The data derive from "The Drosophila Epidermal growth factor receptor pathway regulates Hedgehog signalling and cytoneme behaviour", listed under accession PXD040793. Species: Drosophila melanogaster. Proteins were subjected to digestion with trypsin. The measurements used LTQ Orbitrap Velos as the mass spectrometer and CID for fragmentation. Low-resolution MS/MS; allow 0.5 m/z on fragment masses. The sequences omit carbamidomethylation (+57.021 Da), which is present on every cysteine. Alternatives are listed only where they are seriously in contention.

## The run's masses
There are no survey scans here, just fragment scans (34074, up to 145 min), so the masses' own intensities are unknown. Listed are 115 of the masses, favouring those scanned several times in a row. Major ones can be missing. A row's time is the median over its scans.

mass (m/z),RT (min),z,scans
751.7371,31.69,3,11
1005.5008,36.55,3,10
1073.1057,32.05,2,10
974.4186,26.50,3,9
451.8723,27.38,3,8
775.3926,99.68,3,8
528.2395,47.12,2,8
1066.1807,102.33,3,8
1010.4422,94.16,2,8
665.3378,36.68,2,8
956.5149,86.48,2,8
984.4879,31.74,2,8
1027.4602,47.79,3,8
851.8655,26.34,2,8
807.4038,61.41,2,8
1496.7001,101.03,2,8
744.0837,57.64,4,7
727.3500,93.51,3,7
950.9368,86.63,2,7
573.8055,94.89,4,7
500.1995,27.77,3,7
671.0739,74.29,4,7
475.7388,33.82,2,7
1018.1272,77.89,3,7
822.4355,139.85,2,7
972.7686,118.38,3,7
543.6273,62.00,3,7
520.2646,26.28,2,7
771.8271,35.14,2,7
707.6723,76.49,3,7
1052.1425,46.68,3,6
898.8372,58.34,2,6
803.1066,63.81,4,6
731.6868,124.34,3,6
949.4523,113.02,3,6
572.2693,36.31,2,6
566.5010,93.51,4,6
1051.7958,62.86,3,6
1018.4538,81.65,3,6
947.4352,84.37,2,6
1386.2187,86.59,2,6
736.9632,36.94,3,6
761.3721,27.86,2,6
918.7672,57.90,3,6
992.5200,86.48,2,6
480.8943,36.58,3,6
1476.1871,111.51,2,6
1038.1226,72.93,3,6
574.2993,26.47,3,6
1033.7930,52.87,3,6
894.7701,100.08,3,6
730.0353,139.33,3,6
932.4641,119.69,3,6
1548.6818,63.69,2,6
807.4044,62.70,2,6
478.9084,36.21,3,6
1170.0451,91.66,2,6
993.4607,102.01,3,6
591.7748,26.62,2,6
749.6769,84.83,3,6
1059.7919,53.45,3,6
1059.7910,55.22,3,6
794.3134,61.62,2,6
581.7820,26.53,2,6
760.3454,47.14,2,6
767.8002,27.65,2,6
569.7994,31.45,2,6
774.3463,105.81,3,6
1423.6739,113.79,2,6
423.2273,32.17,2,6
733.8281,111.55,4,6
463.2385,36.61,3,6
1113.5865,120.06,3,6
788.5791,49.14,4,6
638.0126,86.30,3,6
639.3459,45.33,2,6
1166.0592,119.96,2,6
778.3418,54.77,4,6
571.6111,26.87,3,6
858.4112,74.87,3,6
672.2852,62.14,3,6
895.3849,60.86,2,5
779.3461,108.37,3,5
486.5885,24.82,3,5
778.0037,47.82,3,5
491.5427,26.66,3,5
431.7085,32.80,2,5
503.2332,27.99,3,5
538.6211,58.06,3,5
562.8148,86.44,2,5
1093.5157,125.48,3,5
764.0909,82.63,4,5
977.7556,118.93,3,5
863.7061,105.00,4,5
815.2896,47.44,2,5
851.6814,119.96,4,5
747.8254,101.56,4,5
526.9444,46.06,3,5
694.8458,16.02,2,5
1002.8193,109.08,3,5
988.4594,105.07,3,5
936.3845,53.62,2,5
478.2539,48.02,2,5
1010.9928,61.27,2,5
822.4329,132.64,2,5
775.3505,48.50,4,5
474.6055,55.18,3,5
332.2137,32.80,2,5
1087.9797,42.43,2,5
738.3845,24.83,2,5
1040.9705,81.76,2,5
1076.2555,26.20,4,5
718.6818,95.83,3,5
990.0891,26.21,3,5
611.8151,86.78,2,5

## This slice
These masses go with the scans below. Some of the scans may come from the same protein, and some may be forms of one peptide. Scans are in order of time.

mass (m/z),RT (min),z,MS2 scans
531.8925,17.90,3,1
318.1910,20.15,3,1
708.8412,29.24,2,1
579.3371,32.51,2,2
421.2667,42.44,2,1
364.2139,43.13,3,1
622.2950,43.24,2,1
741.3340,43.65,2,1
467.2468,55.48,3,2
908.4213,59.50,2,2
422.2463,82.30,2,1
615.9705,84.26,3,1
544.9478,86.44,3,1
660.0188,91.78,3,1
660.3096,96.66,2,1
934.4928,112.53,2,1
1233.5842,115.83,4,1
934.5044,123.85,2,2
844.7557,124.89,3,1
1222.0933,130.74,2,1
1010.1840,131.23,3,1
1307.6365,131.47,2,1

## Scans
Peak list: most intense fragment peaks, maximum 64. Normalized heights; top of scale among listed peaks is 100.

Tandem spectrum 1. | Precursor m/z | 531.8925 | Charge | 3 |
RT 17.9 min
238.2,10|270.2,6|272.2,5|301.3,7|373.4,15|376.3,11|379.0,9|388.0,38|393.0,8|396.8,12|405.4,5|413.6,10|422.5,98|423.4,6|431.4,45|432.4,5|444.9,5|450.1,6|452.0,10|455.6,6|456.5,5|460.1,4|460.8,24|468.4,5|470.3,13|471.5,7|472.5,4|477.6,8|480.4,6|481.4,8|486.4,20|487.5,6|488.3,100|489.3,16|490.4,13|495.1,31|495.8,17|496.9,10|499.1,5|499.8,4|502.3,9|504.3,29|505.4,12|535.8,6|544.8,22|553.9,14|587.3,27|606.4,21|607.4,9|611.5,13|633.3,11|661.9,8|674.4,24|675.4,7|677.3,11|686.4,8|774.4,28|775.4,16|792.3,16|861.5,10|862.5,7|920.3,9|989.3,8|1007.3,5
Assigned peaks:
* 272.2 = y2
* 301.3 = b2
* 373.4 = y3
* 388.0 = b6-H2O 2+
* 396.8 = b6 2+
* 452.0 = b7-H2O 2+
* 460.8 = b7 2+
* 470.3 = y4-H2O
* 488.3 = y4
* 489.3 = y4 isotope
* 495.1 = b8-H2O 2+
* 504.3 = b8 2+
* 544.8 = b9-H2O 2+
* 553.9 = b9 2+
* 587.3 = y5
* 611.5 = b10 2+
* 661.9 = b11 2+
* 674.4 = y6
* 675.4 = y6 isotope
* 677.3 = b5
* 792.3 = b6
* 920.3 = b7
* 1007.3 = b8
Peptide call: YHECSDQSVDTPR 99%
Source protein: FI09530p (CG32302-RA, C9QP78)

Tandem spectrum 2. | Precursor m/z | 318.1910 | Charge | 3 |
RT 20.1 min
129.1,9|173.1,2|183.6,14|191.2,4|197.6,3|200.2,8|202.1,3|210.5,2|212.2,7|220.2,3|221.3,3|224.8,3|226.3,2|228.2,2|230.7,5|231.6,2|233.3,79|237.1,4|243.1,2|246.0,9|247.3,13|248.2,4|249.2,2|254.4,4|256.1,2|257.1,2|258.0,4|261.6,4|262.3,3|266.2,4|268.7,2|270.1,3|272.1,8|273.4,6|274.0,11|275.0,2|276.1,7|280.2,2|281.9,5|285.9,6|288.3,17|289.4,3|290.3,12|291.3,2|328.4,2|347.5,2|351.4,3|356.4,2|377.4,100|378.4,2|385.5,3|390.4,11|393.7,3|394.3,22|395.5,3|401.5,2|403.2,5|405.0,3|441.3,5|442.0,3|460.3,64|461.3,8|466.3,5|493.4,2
Assigned peaks:
* 200.2 = b2
* 247.3 = b5 2+
* 288.3 = y2
* 377.4 = y7 2+
* 394.3 = b4
* 395.5 = b4 isotope
* 403.2 = y3
* 460.3 = y4
* 461.3 = y4 isotope
* 493.4 = b5
Peptide call: AKPPVGDLR 99%
Source protein: carboxylesterase (alpha-Est2, Q961N0)

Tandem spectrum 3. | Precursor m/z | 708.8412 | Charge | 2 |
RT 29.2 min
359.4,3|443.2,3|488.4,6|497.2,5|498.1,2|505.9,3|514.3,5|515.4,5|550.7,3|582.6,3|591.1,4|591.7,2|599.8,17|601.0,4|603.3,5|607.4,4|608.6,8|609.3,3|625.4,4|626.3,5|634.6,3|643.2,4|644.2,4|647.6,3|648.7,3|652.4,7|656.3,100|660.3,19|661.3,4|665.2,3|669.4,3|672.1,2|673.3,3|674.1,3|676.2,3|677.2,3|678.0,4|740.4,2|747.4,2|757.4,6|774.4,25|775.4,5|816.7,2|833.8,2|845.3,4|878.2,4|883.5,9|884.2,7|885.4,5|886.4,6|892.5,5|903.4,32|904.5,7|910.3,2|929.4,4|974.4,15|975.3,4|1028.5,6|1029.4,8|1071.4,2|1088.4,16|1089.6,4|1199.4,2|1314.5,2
Assigned peaks:
* 443.2 = b4
* 488.4 = y4
* 497.2 = b5-NH3
* 498.1 = b5-NH3 isotope
* 514.3 = b5
* 599.8 = y11-H2O 2+
* 603.3 = y5
* 608.6 = y11 2+
* 626.3 = b6-NH3
* 660.3 = y6
* 661.3 = y6 isotope
* 774.4 = y7
* 775.4 = y7 isotope
* 885.4 = y8-H2O
* 886.4 = y8-NH3
* 903.4 = y8
* 904.5 = y8 isotope
* 929.4 = b9
* 974.4 = y9
* 975.3 = y9 isotope
* 1071.4 = y10-NH3
* 1088.4 = y10
* 1089.6 = y10 isotope
Peptide call: LSQNAENGDELAR 99%
Source protein: N-acetyl-D-glucosamine kinase (Nagk, Q9VF86)

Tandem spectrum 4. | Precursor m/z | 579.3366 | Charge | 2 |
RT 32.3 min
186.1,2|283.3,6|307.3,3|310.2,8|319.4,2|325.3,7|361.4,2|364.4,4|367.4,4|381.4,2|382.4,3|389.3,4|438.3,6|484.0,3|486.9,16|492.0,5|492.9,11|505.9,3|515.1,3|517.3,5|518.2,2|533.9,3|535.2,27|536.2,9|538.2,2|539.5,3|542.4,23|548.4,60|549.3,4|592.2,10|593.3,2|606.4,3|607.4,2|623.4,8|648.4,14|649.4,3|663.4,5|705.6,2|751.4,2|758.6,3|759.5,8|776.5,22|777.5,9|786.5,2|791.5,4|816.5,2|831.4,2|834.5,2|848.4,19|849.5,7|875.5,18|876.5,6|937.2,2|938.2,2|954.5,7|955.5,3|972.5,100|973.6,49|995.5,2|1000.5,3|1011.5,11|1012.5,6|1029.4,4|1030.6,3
Assigned peaks: -
Peptide call: unidentified

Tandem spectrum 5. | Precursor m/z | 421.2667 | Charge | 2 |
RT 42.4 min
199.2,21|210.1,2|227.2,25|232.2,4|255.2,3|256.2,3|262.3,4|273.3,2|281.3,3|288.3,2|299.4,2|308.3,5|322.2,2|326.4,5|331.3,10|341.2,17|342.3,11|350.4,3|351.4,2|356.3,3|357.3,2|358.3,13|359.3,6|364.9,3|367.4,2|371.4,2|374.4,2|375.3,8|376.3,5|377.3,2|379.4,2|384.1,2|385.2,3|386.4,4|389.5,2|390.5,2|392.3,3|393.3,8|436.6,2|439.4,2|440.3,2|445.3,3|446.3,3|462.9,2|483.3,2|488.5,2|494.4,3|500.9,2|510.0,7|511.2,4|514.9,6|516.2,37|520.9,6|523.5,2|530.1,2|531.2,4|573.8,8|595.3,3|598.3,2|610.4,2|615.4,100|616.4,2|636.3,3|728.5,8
Assigned peaks:
* 199.2 = a2
* 227.2 = b2
* 232.2 = y2
* 326.4 = b3
* 331.3 = y3
* 385.2 = y4-NH3
* 494.4 = b5-NH3
* 516.2 = y5
* 615.4 = y6
* 616.4 = y6 isotope
* 728.5 = y7
Peptide call: ILVNAVGR 99%
Source protein: S-methyl-5'-thioadenosine phosphorylase (Mtap, Q9V813)

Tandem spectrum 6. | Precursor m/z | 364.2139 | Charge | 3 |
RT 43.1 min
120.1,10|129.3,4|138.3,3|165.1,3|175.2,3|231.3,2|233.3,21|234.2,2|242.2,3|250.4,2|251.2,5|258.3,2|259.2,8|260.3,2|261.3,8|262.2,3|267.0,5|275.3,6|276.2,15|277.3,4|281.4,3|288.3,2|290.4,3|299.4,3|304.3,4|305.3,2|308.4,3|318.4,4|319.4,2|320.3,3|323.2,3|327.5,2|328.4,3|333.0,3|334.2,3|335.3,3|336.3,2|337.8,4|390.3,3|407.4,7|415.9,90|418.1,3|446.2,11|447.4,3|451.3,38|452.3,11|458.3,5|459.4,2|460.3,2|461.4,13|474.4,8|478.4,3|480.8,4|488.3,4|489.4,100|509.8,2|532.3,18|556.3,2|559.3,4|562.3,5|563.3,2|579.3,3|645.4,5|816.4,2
Assigned peaks:
* 120.1 = immonium F
* 233.3 = a2
* 261.3 = b2
* 390.3 = y3
* 415.9 = y8 2+
* 446.2 = b4
* 447.4 = b4 isotope
* 461.4 = y4
* 489.4 = y9 2+
* 532.3 = y5
* 559.3 = b5
* 645.4 = y6
* 816.4 = b8
Peptide call: LFNALAADKK 99%
Source protein: Signal peptidase complex subunit 2 (Spase25, Q9VYY2)

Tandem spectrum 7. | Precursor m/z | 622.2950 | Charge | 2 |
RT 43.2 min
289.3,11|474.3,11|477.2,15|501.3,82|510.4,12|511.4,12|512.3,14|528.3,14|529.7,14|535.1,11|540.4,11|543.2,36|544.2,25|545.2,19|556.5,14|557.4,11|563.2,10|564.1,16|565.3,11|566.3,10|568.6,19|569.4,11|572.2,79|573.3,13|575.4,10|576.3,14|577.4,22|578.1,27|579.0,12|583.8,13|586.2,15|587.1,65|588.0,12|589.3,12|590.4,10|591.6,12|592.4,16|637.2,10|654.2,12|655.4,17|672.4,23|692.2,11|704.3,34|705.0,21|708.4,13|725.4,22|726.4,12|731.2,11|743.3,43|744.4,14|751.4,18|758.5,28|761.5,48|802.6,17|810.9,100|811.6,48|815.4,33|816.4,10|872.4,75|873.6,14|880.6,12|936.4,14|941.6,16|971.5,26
Assigned peaks:
* 289.3 = y2
* 501.3 = y4
* 572.2 = y5
* 573.3 = y5 isotope
* 672.4 = b7
* 743.3 = b8
* 744.4 = b8 isotope
* 758.5 = y6
* 815.4 = y7
* 816.4 = y7 isotope
* 872.4 = y8
* 873.6 = y8 isotope
* 971.5 = y9
Peptide call: SGQVGGWAPDNR 99%
Source protein: FI09530p (CG32302-RA, C9QP78)

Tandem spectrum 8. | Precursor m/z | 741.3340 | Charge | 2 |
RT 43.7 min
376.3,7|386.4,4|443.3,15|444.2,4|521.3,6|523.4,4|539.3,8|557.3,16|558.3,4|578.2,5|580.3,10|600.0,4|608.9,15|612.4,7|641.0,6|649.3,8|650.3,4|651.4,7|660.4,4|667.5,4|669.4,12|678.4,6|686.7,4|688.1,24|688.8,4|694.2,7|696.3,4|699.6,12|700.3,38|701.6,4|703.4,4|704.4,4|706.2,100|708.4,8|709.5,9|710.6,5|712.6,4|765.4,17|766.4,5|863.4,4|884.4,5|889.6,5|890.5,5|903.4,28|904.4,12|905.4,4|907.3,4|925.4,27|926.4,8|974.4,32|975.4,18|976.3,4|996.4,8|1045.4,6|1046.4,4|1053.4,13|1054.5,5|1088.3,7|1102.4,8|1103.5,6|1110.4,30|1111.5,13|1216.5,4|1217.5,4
Assigned peaks:
* 443.3 = y4
* 444.2 = y4 isotope
* 523.4 = y9 2+
* 539.3 = y5-H2O
* 557.3 = y5
* 558.3 = y5 isotope
* 578.2 = b6
* 608.9 = y11 2+
* 903.4 = y7
* 904.4 = y7 isotope
* 907.3 = b8-NH3
* 974.4 = y8
* 975.4 = y8 isotope
* 1045.4 = y9
* 1046.4 = y9 isotope
* 1102.4 = y10
* 1103.5 = y10 isotope
* 1216.5 = y11
Peptide call: YTNGAACWNGPNR isolated at M+1 85%
Source protein: Glucosidase 2 subunit beta (GCS2beta, Q9VJD1)

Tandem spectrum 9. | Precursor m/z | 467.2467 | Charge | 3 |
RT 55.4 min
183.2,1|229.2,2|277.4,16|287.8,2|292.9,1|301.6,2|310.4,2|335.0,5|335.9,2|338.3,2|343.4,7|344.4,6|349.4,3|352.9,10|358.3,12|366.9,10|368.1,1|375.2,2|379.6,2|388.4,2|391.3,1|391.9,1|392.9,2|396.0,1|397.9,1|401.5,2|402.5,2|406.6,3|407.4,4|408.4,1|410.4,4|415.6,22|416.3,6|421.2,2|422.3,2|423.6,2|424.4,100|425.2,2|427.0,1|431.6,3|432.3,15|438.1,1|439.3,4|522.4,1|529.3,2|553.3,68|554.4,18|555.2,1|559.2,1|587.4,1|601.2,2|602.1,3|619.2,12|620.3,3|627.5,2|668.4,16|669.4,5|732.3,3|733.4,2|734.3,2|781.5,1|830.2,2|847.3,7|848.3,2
Assigned peaks:
* 277.4 = y5 2+
* 366.9 = b6 2+
* 415.6 = b7-NH3 2+ or b7-H2O 2+
* 424.4 = b7 2+
* 553.3 = y5
* 554.4 = y5 isotope
* 602.1 = b5-NH3
* 619.2 = b5
* 668.4 = y6
* 669.4 = y6 isotope
* 732.3 = b6
* 733.4 = b6 isotope
* 847.3 = b7
* 848.3 = b7 isotope
Peptide call: CKDTNLDPLPVK 99%
Source protein: S-methyl-5'-thioadenosine phosphorylase (Mtap, Q9V813)

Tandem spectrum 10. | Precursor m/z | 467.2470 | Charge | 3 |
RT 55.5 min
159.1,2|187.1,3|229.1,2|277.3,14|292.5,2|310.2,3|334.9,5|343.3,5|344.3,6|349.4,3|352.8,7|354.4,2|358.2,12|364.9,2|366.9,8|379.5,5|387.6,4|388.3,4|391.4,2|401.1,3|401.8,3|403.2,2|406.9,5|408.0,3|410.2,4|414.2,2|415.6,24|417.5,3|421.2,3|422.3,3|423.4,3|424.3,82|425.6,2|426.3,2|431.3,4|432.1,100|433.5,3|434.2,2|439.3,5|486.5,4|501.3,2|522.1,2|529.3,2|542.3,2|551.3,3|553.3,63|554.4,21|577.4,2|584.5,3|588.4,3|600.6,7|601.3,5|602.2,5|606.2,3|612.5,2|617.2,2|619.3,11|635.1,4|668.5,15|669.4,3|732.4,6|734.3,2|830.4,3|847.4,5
The same precursor as scan 9 and at about the same time. The peaks in common include scan 9's b5, b6, b6 2+, b7, b7 2+, y5, y5 2+ and y6.
Assigned peaks:
* 277.3 = y5 2+
* 343.3 = y3
* 366.9 = b6 2+
* 391.4 = y7 2+
* 415.6 = b7-H2O 2+ or b7-NH3 2+
* 424.3 = b7 2+
* 529.3 = b9 2+
* 553.3 = y5
* 554.4 = y5 isotope
* 601.3 = b5-H2O
* 619.3 = b5
* 668.5 = y6
* 669.4 = y6 isotope
* 732.4 = b6
* 847.4 = b7
Peptide call: CKDTNLDPLPVK 99%
Source protein: S-methyl-5'-thioadenosine phosphorylase (Mtap, Q9V813)

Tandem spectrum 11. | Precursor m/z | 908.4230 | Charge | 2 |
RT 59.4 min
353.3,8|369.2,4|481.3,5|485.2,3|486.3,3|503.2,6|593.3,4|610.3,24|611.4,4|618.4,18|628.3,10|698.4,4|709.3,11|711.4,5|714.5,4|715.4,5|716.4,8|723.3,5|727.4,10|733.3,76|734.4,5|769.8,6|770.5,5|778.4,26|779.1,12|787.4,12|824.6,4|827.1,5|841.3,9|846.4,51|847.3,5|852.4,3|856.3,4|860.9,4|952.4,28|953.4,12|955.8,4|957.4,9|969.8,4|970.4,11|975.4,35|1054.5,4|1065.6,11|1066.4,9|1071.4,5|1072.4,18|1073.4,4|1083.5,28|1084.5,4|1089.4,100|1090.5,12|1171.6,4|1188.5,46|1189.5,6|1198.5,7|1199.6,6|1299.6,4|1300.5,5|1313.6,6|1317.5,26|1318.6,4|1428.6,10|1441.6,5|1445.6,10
Assigned peaks:
* 481.3 = b4-H2O
* 485.2 = y4-H2O
* 503.2 = y4
* 610.3 = b5-H2O
* 611.4 = b5-H2O isotope
* 618.4 = y5
* 628.3 = b5
* 709.3 = b6-H2O
* 723.3 = y12 2+
* 727.4 = b6
* 733.3 = y6
* 734.4 = y6 isotope
* 778.4 = y13-H2O 2+
* 787.4 = y13 2+
* 841.3 = b7
* 846.4 = y7
* 847.3 = y7 isotope
* 952.4 = b8-H2O
* 957.4 = y8-H2O
* 970.4 = b8
* 975.4 = y8
* 1065.6 = b9-H2O
* 1071.4 = y9-H2O
* 1072.4 = y9-NH3
* 1073.4 = y9-NH3 isotope
* 1083.5 = b9
* 1084.5 = b9 isotope
* 1089.4 = y9
* 1090.5 = y9 isotope
* 1171.6 = y10-NH3
* 1188.5 = y10
* 1189.5 = y10 isotope
* 1198.5 = b10
* 1199.6 = b10 isotope
* 1299.6 = y11-H2O
* 1300.5 = y11-NH3
* 1313.6 = b11
* 1317.5 = y11
* 1318.6 = y11 isotope
* 1428.6 = y12-NH3
* 1441.6 = b12
* 1445.6 = y12
Peptide call: EIQQEVNEIDDQNNK 99%
Source protein: Glucosidase 2 subunit beta (GCS2beta, Q9VJD1)

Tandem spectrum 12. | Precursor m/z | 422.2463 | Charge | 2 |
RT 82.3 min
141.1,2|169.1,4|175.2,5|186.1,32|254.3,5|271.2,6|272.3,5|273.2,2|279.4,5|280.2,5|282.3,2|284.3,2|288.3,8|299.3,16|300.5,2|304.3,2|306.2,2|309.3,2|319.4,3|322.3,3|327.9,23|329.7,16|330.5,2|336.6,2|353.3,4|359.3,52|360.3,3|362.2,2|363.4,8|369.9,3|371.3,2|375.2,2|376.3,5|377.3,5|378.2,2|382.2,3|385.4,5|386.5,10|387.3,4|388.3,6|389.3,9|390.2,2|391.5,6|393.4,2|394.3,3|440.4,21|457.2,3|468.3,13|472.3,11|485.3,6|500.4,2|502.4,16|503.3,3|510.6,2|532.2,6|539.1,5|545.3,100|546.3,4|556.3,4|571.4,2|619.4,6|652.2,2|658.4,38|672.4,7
Assigned peaks:
* 169.1 = b2-NH3
* 175.2 = y1
* 186.1 = b2
* 282.3 = b3-NH3
* 288.3 = y2
* 299.3 = b3
* 329.7 = y5 2+
* 359.3 = y3
* 360.3 = y3 isotope
* 468.3 = b4-NH3
* 485.3 = b4
* 545.3 = y4
* 546.3 = y4 isotope
* 556.3 = b5
* 658.4 = y5
Peptide call: ANIWALR 99%
Source protein: S-methyl-5'-thioadenosine phosphorylase (Mtap, Q9V813)

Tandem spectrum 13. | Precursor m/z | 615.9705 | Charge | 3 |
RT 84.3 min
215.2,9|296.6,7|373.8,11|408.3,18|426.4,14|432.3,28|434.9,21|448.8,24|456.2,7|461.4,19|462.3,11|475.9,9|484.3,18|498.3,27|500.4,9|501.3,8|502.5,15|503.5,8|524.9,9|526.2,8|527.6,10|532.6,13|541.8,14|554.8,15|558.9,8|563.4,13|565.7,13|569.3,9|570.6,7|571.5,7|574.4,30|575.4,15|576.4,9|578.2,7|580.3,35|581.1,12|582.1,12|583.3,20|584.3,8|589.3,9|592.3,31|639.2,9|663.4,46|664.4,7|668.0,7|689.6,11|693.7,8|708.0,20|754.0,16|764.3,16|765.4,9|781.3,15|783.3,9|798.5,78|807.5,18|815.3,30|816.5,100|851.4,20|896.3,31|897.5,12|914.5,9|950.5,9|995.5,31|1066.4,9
Assigned peaks:
* 215.2 = b2
* 296.6 = y5 2+
* 426.4 = y8 2+
* 432.3 = y4
* 448.8 = b8 2+
* 475.9 = y9 2+
* 498.3 = b9 2+
* 541.8 = b10 2+
* 583.3 = b11-H2O 2+
* 589.3 = y11 2+
* 592.3 = y5
* 663.4 = y6
* 664.4 = y6 isotope
* 708.0 = y13 2+ or b13 2+
* 764.3 = y7
* 783.3 = b7
* 807.5 = y15-H2O 2+
* 816.5 = y15 2+
* 851.4 = y8
* 896.3 = b8
* 897.5 = b8 isotope
* 950.5 = y9
* 995.5 = b9
Peptide call: DVGCTHLIVSTACGSLR 98%
Source protein: S-methyl-5'-thioadenosine phosphorylase (Mtap, Q9V813)

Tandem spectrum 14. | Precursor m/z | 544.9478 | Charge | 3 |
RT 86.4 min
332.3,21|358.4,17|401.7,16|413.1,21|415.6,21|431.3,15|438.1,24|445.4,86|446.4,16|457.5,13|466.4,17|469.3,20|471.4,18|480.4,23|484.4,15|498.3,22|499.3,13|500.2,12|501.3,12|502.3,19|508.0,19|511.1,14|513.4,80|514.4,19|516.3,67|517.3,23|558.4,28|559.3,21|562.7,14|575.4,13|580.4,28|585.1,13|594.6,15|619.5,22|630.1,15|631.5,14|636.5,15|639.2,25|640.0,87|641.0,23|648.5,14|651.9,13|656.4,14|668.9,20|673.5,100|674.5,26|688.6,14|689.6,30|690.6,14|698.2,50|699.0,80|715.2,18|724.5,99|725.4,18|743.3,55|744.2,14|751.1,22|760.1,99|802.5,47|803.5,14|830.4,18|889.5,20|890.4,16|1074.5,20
Assigned peaks:
* 332.3 = y3
* 445.4 = y4
* 446.4 = y4 isotope
* 471.4 = b8-H2O 2+
* 480.4 = b8 2+
* 558.4 = y5
* 594.6 = b10 2+
* 656.4 = y6-NH3
* 673.5 = y6
* 674.5 = y6 isotope
* 699.0 = b12-H2O 2+
* 724.5 = y12 2+
* 743.3 = b13 2+
* 760.1 = y13 2+
* 802.5 = y7
* 803.5 = y7 isotope
* 830.4 = b7
* 889.5 = y8
* 1074.5 = b9
Peptide call: IAKEDWSEDILNAK isolated at M+1 99%
Source protein: S-methyl-5'-thioadenosine phosphorylase (Mtap, Q9V813)

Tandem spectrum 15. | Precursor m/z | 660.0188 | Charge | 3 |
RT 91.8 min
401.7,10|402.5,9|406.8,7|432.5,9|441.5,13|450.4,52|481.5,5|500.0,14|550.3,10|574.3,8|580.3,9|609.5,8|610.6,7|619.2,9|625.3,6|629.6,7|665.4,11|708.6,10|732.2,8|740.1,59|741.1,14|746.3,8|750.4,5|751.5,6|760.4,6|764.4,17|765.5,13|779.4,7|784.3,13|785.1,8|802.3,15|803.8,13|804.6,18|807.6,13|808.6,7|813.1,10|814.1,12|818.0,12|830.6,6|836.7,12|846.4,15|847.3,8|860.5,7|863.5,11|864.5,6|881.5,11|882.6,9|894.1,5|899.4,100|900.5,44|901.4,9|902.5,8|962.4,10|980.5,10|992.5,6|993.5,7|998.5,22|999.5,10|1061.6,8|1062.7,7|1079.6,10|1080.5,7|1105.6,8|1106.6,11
Assigned peaks:
* 401.7 = y6 2+
* 441.5 = b8 2+
* 450.4 = y7 2+
* 500.0 = y8 2+
* 550.3 = y4
* 665.4 = y5
* 740.1 = y13 2+
* 750.4 = b7-H2O
* 779.4 = b14-H2O 2+
* 802.3 = y6
* 803.8 = y14 2+
* 860.5 = y15 2+
* 881.5 = b8 or y7-H2O
* 899.4 = y7
* 900.5 = y7 isotope
* 980.5 = b9
* 998.5 = y8
* 999.5 = y8 isotope
* 1061.6 = b10-H2O
* 1079.6 = b10
Peptide call: EEIKPGNLVVPHDFIDR 99%
Source protein: S-methyl-5'-thioadenosine phosphorylase (Mtap, Q9V813)

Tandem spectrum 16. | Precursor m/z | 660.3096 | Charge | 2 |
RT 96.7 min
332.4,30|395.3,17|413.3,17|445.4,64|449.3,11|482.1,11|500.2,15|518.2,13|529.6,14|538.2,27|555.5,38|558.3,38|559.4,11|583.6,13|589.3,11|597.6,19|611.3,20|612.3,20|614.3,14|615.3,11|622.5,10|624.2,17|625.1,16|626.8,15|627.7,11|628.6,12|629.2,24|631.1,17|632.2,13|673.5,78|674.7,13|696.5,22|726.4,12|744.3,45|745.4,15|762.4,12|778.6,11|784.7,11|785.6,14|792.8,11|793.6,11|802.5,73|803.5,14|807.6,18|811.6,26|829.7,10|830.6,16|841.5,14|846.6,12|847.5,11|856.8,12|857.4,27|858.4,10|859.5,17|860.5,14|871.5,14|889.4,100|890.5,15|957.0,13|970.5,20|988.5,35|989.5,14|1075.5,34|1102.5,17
Assigned peaks:
* 332.4 = y3
* 413.3 = b3-H2O
* 445.4 = y4
* 500.2 = b4-H2O
* 518.2 = b4
* 558.3 = y5
* 559.4 = y5 isotope
* 629.2 = b5-H2O
* 673.5 = y6
* 744.3 = b6-H2O
* 745.4 = b6-H2O isotope
* 762.4 = b6
* 802.5 = y7
* 803.5 = y7 isotope
* 857.4 = b7-H2O
* 858.4 = b7-H2O isotope
* 871.5 = y8-H2O
* 889.4 = y8
* 890.5 = y8 isotope
* 970.5 = b8-H2O
* 988.5 = b8
* 989.5 = b8 isotope
* 1075.5 = y9
* 1102.5 = b9
Peptide call: EDWSEDILNAK 99%
Source protein: S-methyl-5'-thioadenosine phosphorylase (Mtap, Q9V813)

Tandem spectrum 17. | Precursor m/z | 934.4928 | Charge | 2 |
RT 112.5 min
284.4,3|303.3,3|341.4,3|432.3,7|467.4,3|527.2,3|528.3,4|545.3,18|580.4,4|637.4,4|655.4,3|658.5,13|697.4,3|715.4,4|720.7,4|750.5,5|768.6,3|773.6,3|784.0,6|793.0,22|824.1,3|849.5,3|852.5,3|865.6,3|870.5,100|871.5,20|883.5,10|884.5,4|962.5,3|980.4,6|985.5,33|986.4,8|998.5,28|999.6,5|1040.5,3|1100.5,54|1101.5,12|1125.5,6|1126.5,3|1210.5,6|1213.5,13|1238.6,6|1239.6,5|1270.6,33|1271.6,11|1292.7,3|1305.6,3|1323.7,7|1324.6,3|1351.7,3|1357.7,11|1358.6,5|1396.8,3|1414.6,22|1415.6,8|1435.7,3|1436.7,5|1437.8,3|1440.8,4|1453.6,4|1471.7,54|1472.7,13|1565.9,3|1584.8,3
Assigned peaks:
* 432.3 = y3
* 527.2 = y4-H2O
* 528.3 = y4-NH3
* 545.3 = y4
* 580.4 = b7-H2O
* 637.4 = b8-H2O
* 655.4 = b8
* 658.5 = y5
* 750.5 = b9-H2O
* 793.0 = y15 2+
* 849.5 = y16 2+
* 852.5 = y7-H2O
* 865.6 = b10-H2O
* 870.5 = y7
* 871.5 = y7 isotope
* 883.5 = b10
* 884.5 = b10 isotope
* 980.4 = b11-H2O
* 985.5 = y8
* 986.4 = y8 isotope
* 998.5 = b11
* 999.6 = b11 isotope
* 1100.5 = y9
* 1101.5 = y9 isotope
* 1210.5 = b13
* 1213.5 = y10
* 1270.6 = y11
* 1271.6 = y11 isotope
* 1305.6 = b14-H2O
* 1323.7 = b14
* 1324.6 = b14 isotope
* 1357.7 = y12
* 1358.6 = y12 isotope
* 1414.6 = y13
* 1415.6 = y13 isotope
* 1436.7 = b15
* 1437.8 = b15 isotope
* 1453.6 = y14-H2O
* 1471.7 = y14
* 1472.7 = y14 isotope
* 1565.9 = b16
* 1584.8 = y15
Peptide call: IGIIGGSGLDDPDILEQR 99%
Source protein: S-methyl-5'-thioadenosine phosphorylase (Mtap, Q9V813)

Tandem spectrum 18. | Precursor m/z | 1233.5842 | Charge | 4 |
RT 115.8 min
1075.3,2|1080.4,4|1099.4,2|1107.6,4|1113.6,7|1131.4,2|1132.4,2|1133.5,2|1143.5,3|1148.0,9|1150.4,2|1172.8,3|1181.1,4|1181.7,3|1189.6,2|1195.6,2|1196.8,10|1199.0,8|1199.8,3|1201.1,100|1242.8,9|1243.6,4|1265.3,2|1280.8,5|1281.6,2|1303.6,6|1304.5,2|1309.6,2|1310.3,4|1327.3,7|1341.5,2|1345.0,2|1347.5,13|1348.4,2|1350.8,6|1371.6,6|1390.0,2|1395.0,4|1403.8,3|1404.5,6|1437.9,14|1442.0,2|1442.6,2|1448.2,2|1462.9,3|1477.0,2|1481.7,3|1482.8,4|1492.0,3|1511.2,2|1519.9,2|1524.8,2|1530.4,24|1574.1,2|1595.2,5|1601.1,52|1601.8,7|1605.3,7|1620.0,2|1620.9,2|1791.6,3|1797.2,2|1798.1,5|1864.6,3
Assigned peaks: -
Peptide call: no peptide assigned

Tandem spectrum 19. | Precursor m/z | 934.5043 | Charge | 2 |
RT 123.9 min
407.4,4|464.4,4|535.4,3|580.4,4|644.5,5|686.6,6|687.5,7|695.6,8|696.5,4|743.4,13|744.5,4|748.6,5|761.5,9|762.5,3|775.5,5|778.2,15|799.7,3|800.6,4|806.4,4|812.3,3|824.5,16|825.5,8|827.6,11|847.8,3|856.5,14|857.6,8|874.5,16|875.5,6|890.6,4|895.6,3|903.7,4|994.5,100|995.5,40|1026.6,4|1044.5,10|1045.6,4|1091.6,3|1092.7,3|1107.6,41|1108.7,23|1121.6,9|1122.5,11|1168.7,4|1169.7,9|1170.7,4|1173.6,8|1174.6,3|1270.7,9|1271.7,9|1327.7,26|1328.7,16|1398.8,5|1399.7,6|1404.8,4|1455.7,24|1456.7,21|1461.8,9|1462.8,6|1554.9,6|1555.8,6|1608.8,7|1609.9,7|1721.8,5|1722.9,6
Assigned peaks:
* 407.4 = y3
* 464.4 = y4
* 535.4 = y5
* 580.4 = b7-H2O
* 695.6 = y6
* 696.5 = y6 isotope
* 743.4 = b8-H2O
* 744.5 = b8-H2O isotope
* 761.5 = b8
* 762.5 = b8 isotope
* 778.2 = y15 2+
* 806.4 = y7-H2O
* 824.5 = y7
* 825.5 = y7 isotope
* 827.6 = y16 2+
* 856.5 = b9-H2O
* 857.6 = b9-H2O isotope
* 874.5 = b9
* 875.5 = b9 isotope
* 994.5 = y9
* 995.5 = y9 isotope
* 1026.6 = b11-H2O
* 1044.5 = b11
* 1045.6 = b11 isotope
* 1107.6 = y10
* 1108.7 = y10 isotope
* 1173.6 = b12
* 1174.6 = b12 isotope
* 1270.7 = y11
* 1327.7 = y12
* 1328.7 = y12 isotope
* 1398.8 = y13
* 1404.8 = b14
* 1455.7 = y14
* 1456.7 = y14 isotope
* 1461.8 = b15
* 1462.8 = b15 isotope
* 1554.9 = y15
* 1555.8 = y15 isotope
* 1608.8 = b16
* 1609.9 = b16 isotope
* 1721.8 = b17
* 1722.9 = b17 isotope
Peptide call: TLVVGAGYIGLECAGFLK 99%
Source protein: Thioredoxin reductase 1, mitochondrial (Trxr1, P91938)

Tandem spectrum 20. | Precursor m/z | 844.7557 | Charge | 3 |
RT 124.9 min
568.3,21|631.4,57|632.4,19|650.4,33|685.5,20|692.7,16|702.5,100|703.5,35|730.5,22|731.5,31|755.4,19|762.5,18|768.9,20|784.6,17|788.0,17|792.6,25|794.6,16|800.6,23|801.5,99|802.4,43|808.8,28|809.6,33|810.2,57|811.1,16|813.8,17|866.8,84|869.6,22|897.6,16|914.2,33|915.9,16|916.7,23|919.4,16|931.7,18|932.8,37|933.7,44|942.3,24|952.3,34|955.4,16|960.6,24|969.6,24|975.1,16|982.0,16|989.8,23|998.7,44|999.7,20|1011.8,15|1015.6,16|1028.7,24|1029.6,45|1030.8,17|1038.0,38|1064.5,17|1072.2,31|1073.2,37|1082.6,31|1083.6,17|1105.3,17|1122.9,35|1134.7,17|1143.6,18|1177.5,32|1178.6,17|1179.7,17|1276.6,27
Assigned peaks:
* 631.4 = y5
* 650.4 = b6
* 702.5 = y6
* 703.5 = y6 isotope
* 801.5 = y7
* 802.4 = y7 isotope
* 810.2 = b15 2+
* 866.8 = b16 2+
* 897.6 = y8-NH3
* 942.3 = y17 2+
* 998.7 = y18 2+
* 1028.7 = y9
* 1064.5 = b10
* 1072.2 = y19 2+
* 1073.2 = b20 2+
* 1122.9 = b21 2+
* 1143.6 = y10
* 1177.5 = b11
* 1178.6 = b11 isotope
* 1276.6 = b12
Peptide call: SCAAFIDQNGIVLDNLVANEVNR 99%
Source protein: Signal peptidase complex subunit 2 (Spase25, Q9VYY2)

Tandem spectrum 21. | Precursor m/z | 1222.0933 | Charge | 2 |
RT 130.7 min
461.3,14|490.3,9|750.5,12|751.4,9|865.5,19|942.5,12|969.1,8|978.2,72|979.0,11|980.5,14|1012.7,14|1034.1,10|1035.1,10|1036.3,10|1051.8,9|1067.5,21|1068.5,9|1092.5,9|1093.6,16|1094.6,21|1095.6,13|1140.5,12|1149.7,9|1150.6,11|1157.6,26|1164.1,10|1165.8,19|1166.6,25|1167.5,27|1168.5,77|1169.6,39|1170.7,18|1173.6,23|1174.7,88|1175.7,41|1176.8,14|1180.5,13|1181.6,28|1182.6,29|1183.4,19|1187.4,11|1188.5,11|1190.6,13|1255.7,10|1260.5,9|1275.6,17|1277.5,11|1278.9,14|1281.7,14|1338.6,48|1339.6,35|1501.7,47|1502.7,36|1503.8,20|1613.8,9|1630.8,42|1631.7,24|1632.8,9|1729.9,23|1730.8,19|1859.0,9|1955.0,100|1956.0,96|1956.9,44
Assigned peaks:
* 461.3 = a4
* 490.3 = y4
* 750.5 = y6
* 865.5 = y7
* 942.5 = b9
* 969.1 = y18-H2O 2+
* 978.2 = y18 2+
* 980.5 = y8
* 1067.5 = y9
* 1068.5 = y9 isotope
* 1092.5 = y20 2+
* 1140.5 = y21 2+
* 1150.6 = y10-H2O
* 1168.5 = y10
* 1169.6 = y10 isotope
* 1275.6 = b12
* 1281.7 = y11
* 1338.6 = y12
* 1339.6 = y12 isotope
* 1501.7 = y13
* 1502.7 = y13 isotope
* 1613.8 = y14-NH3
* 1630.8 = y14
* 1631.7 = y14 isotope
* 1729.9 = y15
* 1730.8 = y15 isotope
* 1955.0 = y18
* 1956.0 = y18 isotope
Peptide call: YPDIPGAVEYGITSDDLFSLDR 99%
Source protein: Thioredoxin reductase 1, mitochondrial (Trxr1, P91938)

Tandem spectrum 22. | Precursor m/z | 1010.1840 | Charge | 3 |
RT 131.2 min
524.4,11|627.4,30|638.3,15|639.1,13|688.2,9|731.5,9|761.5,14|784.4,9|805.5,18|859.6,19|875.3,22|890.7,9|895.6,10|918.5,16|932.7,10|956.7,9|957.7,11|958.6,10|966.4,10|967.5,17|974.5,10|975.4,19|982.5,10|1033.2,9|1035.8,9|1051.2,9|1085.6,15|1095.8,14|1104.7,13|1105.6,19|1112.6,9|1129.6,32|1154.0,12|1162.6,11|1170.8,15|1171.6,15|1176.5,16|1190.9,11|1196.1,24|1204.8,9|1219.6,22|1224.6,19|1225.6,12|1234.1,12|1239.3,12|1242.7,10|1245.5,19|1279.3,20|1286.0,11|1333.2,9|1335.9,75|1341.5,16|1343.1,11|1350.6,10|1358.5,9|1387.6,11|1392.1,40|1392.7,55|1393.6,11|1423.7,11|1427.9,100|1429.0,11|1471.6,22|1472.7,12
Assigned peaks:
* 859.6 = y7
* 1085.6 = b21 2+
* 1129.6 = y10
* 1170.8 = y22 2+
* 1224.6 = y11-H2O
* 1242.7 = y11
* 1245.5 = b12
* 1279.3 = b24 2+
* 1335.9 = b25 2+
* 1358.5 = b13
* 1392.1 = b26 2+
* 1427.9 = b27 2+
* 1471.6 = b14
* 1472.7 = b14 isotope
Peptide call: VVETPYGEPSDALIEGEINGVQCVLLAR 90%
Source protein: S-methyl-5'-thioadenosine phosphorylase (Mtap, Q9V813)

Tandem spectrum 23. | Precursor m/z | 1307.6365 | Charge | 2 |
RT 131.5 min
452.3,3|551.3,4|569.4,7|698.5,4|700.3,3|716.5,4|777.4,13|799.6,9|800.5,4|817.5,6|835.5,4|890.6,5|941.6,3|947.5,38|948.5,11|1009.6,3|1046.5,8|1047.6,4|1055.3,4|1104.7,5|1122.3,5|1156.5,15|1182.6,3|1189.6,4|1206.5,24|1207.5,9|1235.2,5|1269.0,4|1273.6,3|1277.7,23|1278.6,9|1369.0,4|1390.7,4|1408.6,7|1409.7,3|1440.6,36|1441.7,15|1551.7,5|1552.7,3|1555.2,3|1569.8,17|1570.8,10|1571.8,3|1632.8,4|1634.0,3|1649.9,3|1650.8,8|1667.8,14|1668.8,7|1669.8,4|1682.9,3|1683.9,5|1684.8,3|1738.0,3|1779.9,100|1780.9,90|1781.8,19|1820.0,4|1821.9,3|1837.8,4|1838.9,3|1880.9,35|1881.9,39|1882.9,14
Assigned peaks:
* 569.4 = b6-H2O
* 716.5 = b7-H2O
* 777.4 = y7
* 817.5 = b8-H2O
* 835.5 = b8
* 947.5 = y9
* 948.5 = y9 isotope
* 1046.5 = y10
* 1047.6 = y10 isotope
* 1156.5 = b11-H2O or y21-H2O 2+
* 1189.6 = y11-NH3
* 1206.5 = y11
* 1207.5 = y11 isotope
* 1277.7 = y12
* 1278.6 = y12 isotope
* 1390.7 = b13-H2O
* 1408.6 = b13
* 1409.7 = b13 isotope
* 1440.6 = y13
* 1441.7 = y13 isotope
* 1551.7 = y14-H2O
* 1569.8 = y14
* 1570.8 = y14 isotope
* 1649.9 = b15-H2O
* 1650.8 = b15-NH3
* 1667.8 = b15
* 1668.8 = b15 isotope
* 1682.9 = y15
* 1779.9 = y16
* 1780.9 = y16 isotope
* 1820.0 = b17-H2O
* 1837.8 = b17
* 1838.9 = b17 isotope
* 1880.9 = y17
* 1881.9 = y17 isotope
Peptide call: DVATTVFTPLEYACVGLSEEDAVK 90%
Source protein: Thioredoxin reductase 1, mitochondrial (Trxr1, P91938)

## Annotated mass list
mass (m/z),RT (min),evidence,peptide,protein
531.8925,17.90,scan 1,YHECSDQSVDTPR,FI09530p (C9QP78)
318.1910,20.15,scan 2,AKPPVGDLR,alpha-Est2
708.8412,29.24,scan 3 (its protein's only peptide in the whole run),LSQNAENGDELAR,Nagk (rests on one peptide)
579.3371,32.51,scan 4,unknown,-
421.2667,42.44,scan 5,ILVNAVGR,Mtap
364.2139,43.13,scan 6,LFNALAADKK,Spase25
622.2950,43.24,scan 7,SGQVGGWAPDNR,FI09530p (C9QP78)
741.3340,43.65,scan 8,YTNGAACWNGPNR isolated at M+1,GCS2beta
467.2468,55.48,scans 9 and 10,CKDTNLDPLPVK,Mtap
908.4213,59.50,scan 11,EIQQEVNEIDDQNNK,GCS2beta
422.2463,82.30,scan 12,ANIWALR,Mtap
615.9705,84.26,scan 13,DVGCTHLIVSTACGSLR,Mtap
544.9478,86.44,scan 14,IAKEDWSEDILNAK isolated at M+1,Mtap
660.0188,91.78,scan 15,EEIKPGNLVVPHDFIDR,Mtap
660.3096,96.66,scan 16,EDWSEDILNAK,Mtap
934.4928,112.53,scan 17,IGIIGGSGLDDPDILEQR,Mtap
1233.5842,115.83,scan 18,unknown,-
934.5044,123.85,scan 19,TLVVGAGYIGLECAGFLK,Trxr1
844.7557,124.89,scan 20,SCAAFIDQNGIVLDNLVANEVNR,Spase25
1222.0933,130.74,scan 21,YPDIPGAVEYGITSDDLFSLDR,Trxr1
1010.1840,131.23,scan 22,VVETPYGEPSDALIEGEINGVQCVLLAR,Mtap
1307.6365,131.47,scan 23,DVATTVFTPLEYACVGLSEEDAVK,Trxr1

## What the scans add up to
- Scans 1 and 7: 2 peptides of FI09530p (CG32302-RA, C9QP78). These scans cover residues 112-124 and 158-169 of its 317 residues.
- Scans 5, 9, 10, 12, 13, 14, 15, 16, 17 and 22: 9 peptides of S-methyl-5'-thioadenosine phosphorylase (Mtap, Q9V813). These scans cover residues 6-35, 39-66, 82-122 and 256-277 of its 289 residues.
- Scans 6 and 20: 2 peptides of Signal peptidase complex subunit 2 (Spase25, Q9VYY2). These scans cover residues 159-191 of its 199 residues.
- Scans 8 and 11: 2 peptides of Glucosidase 2 subunit beta (GCS2beta, Q9VJD1). These scans cover residues 407-421 and 485-497 of its 548 residues.
- Scans 19, 21 and 23: 3 peptides of Thioredoxin reductase 1, mitochondrial (Trxr1, P91938). These scans cover residues 269-290, 295-312 and 466-489 of its 596 residues.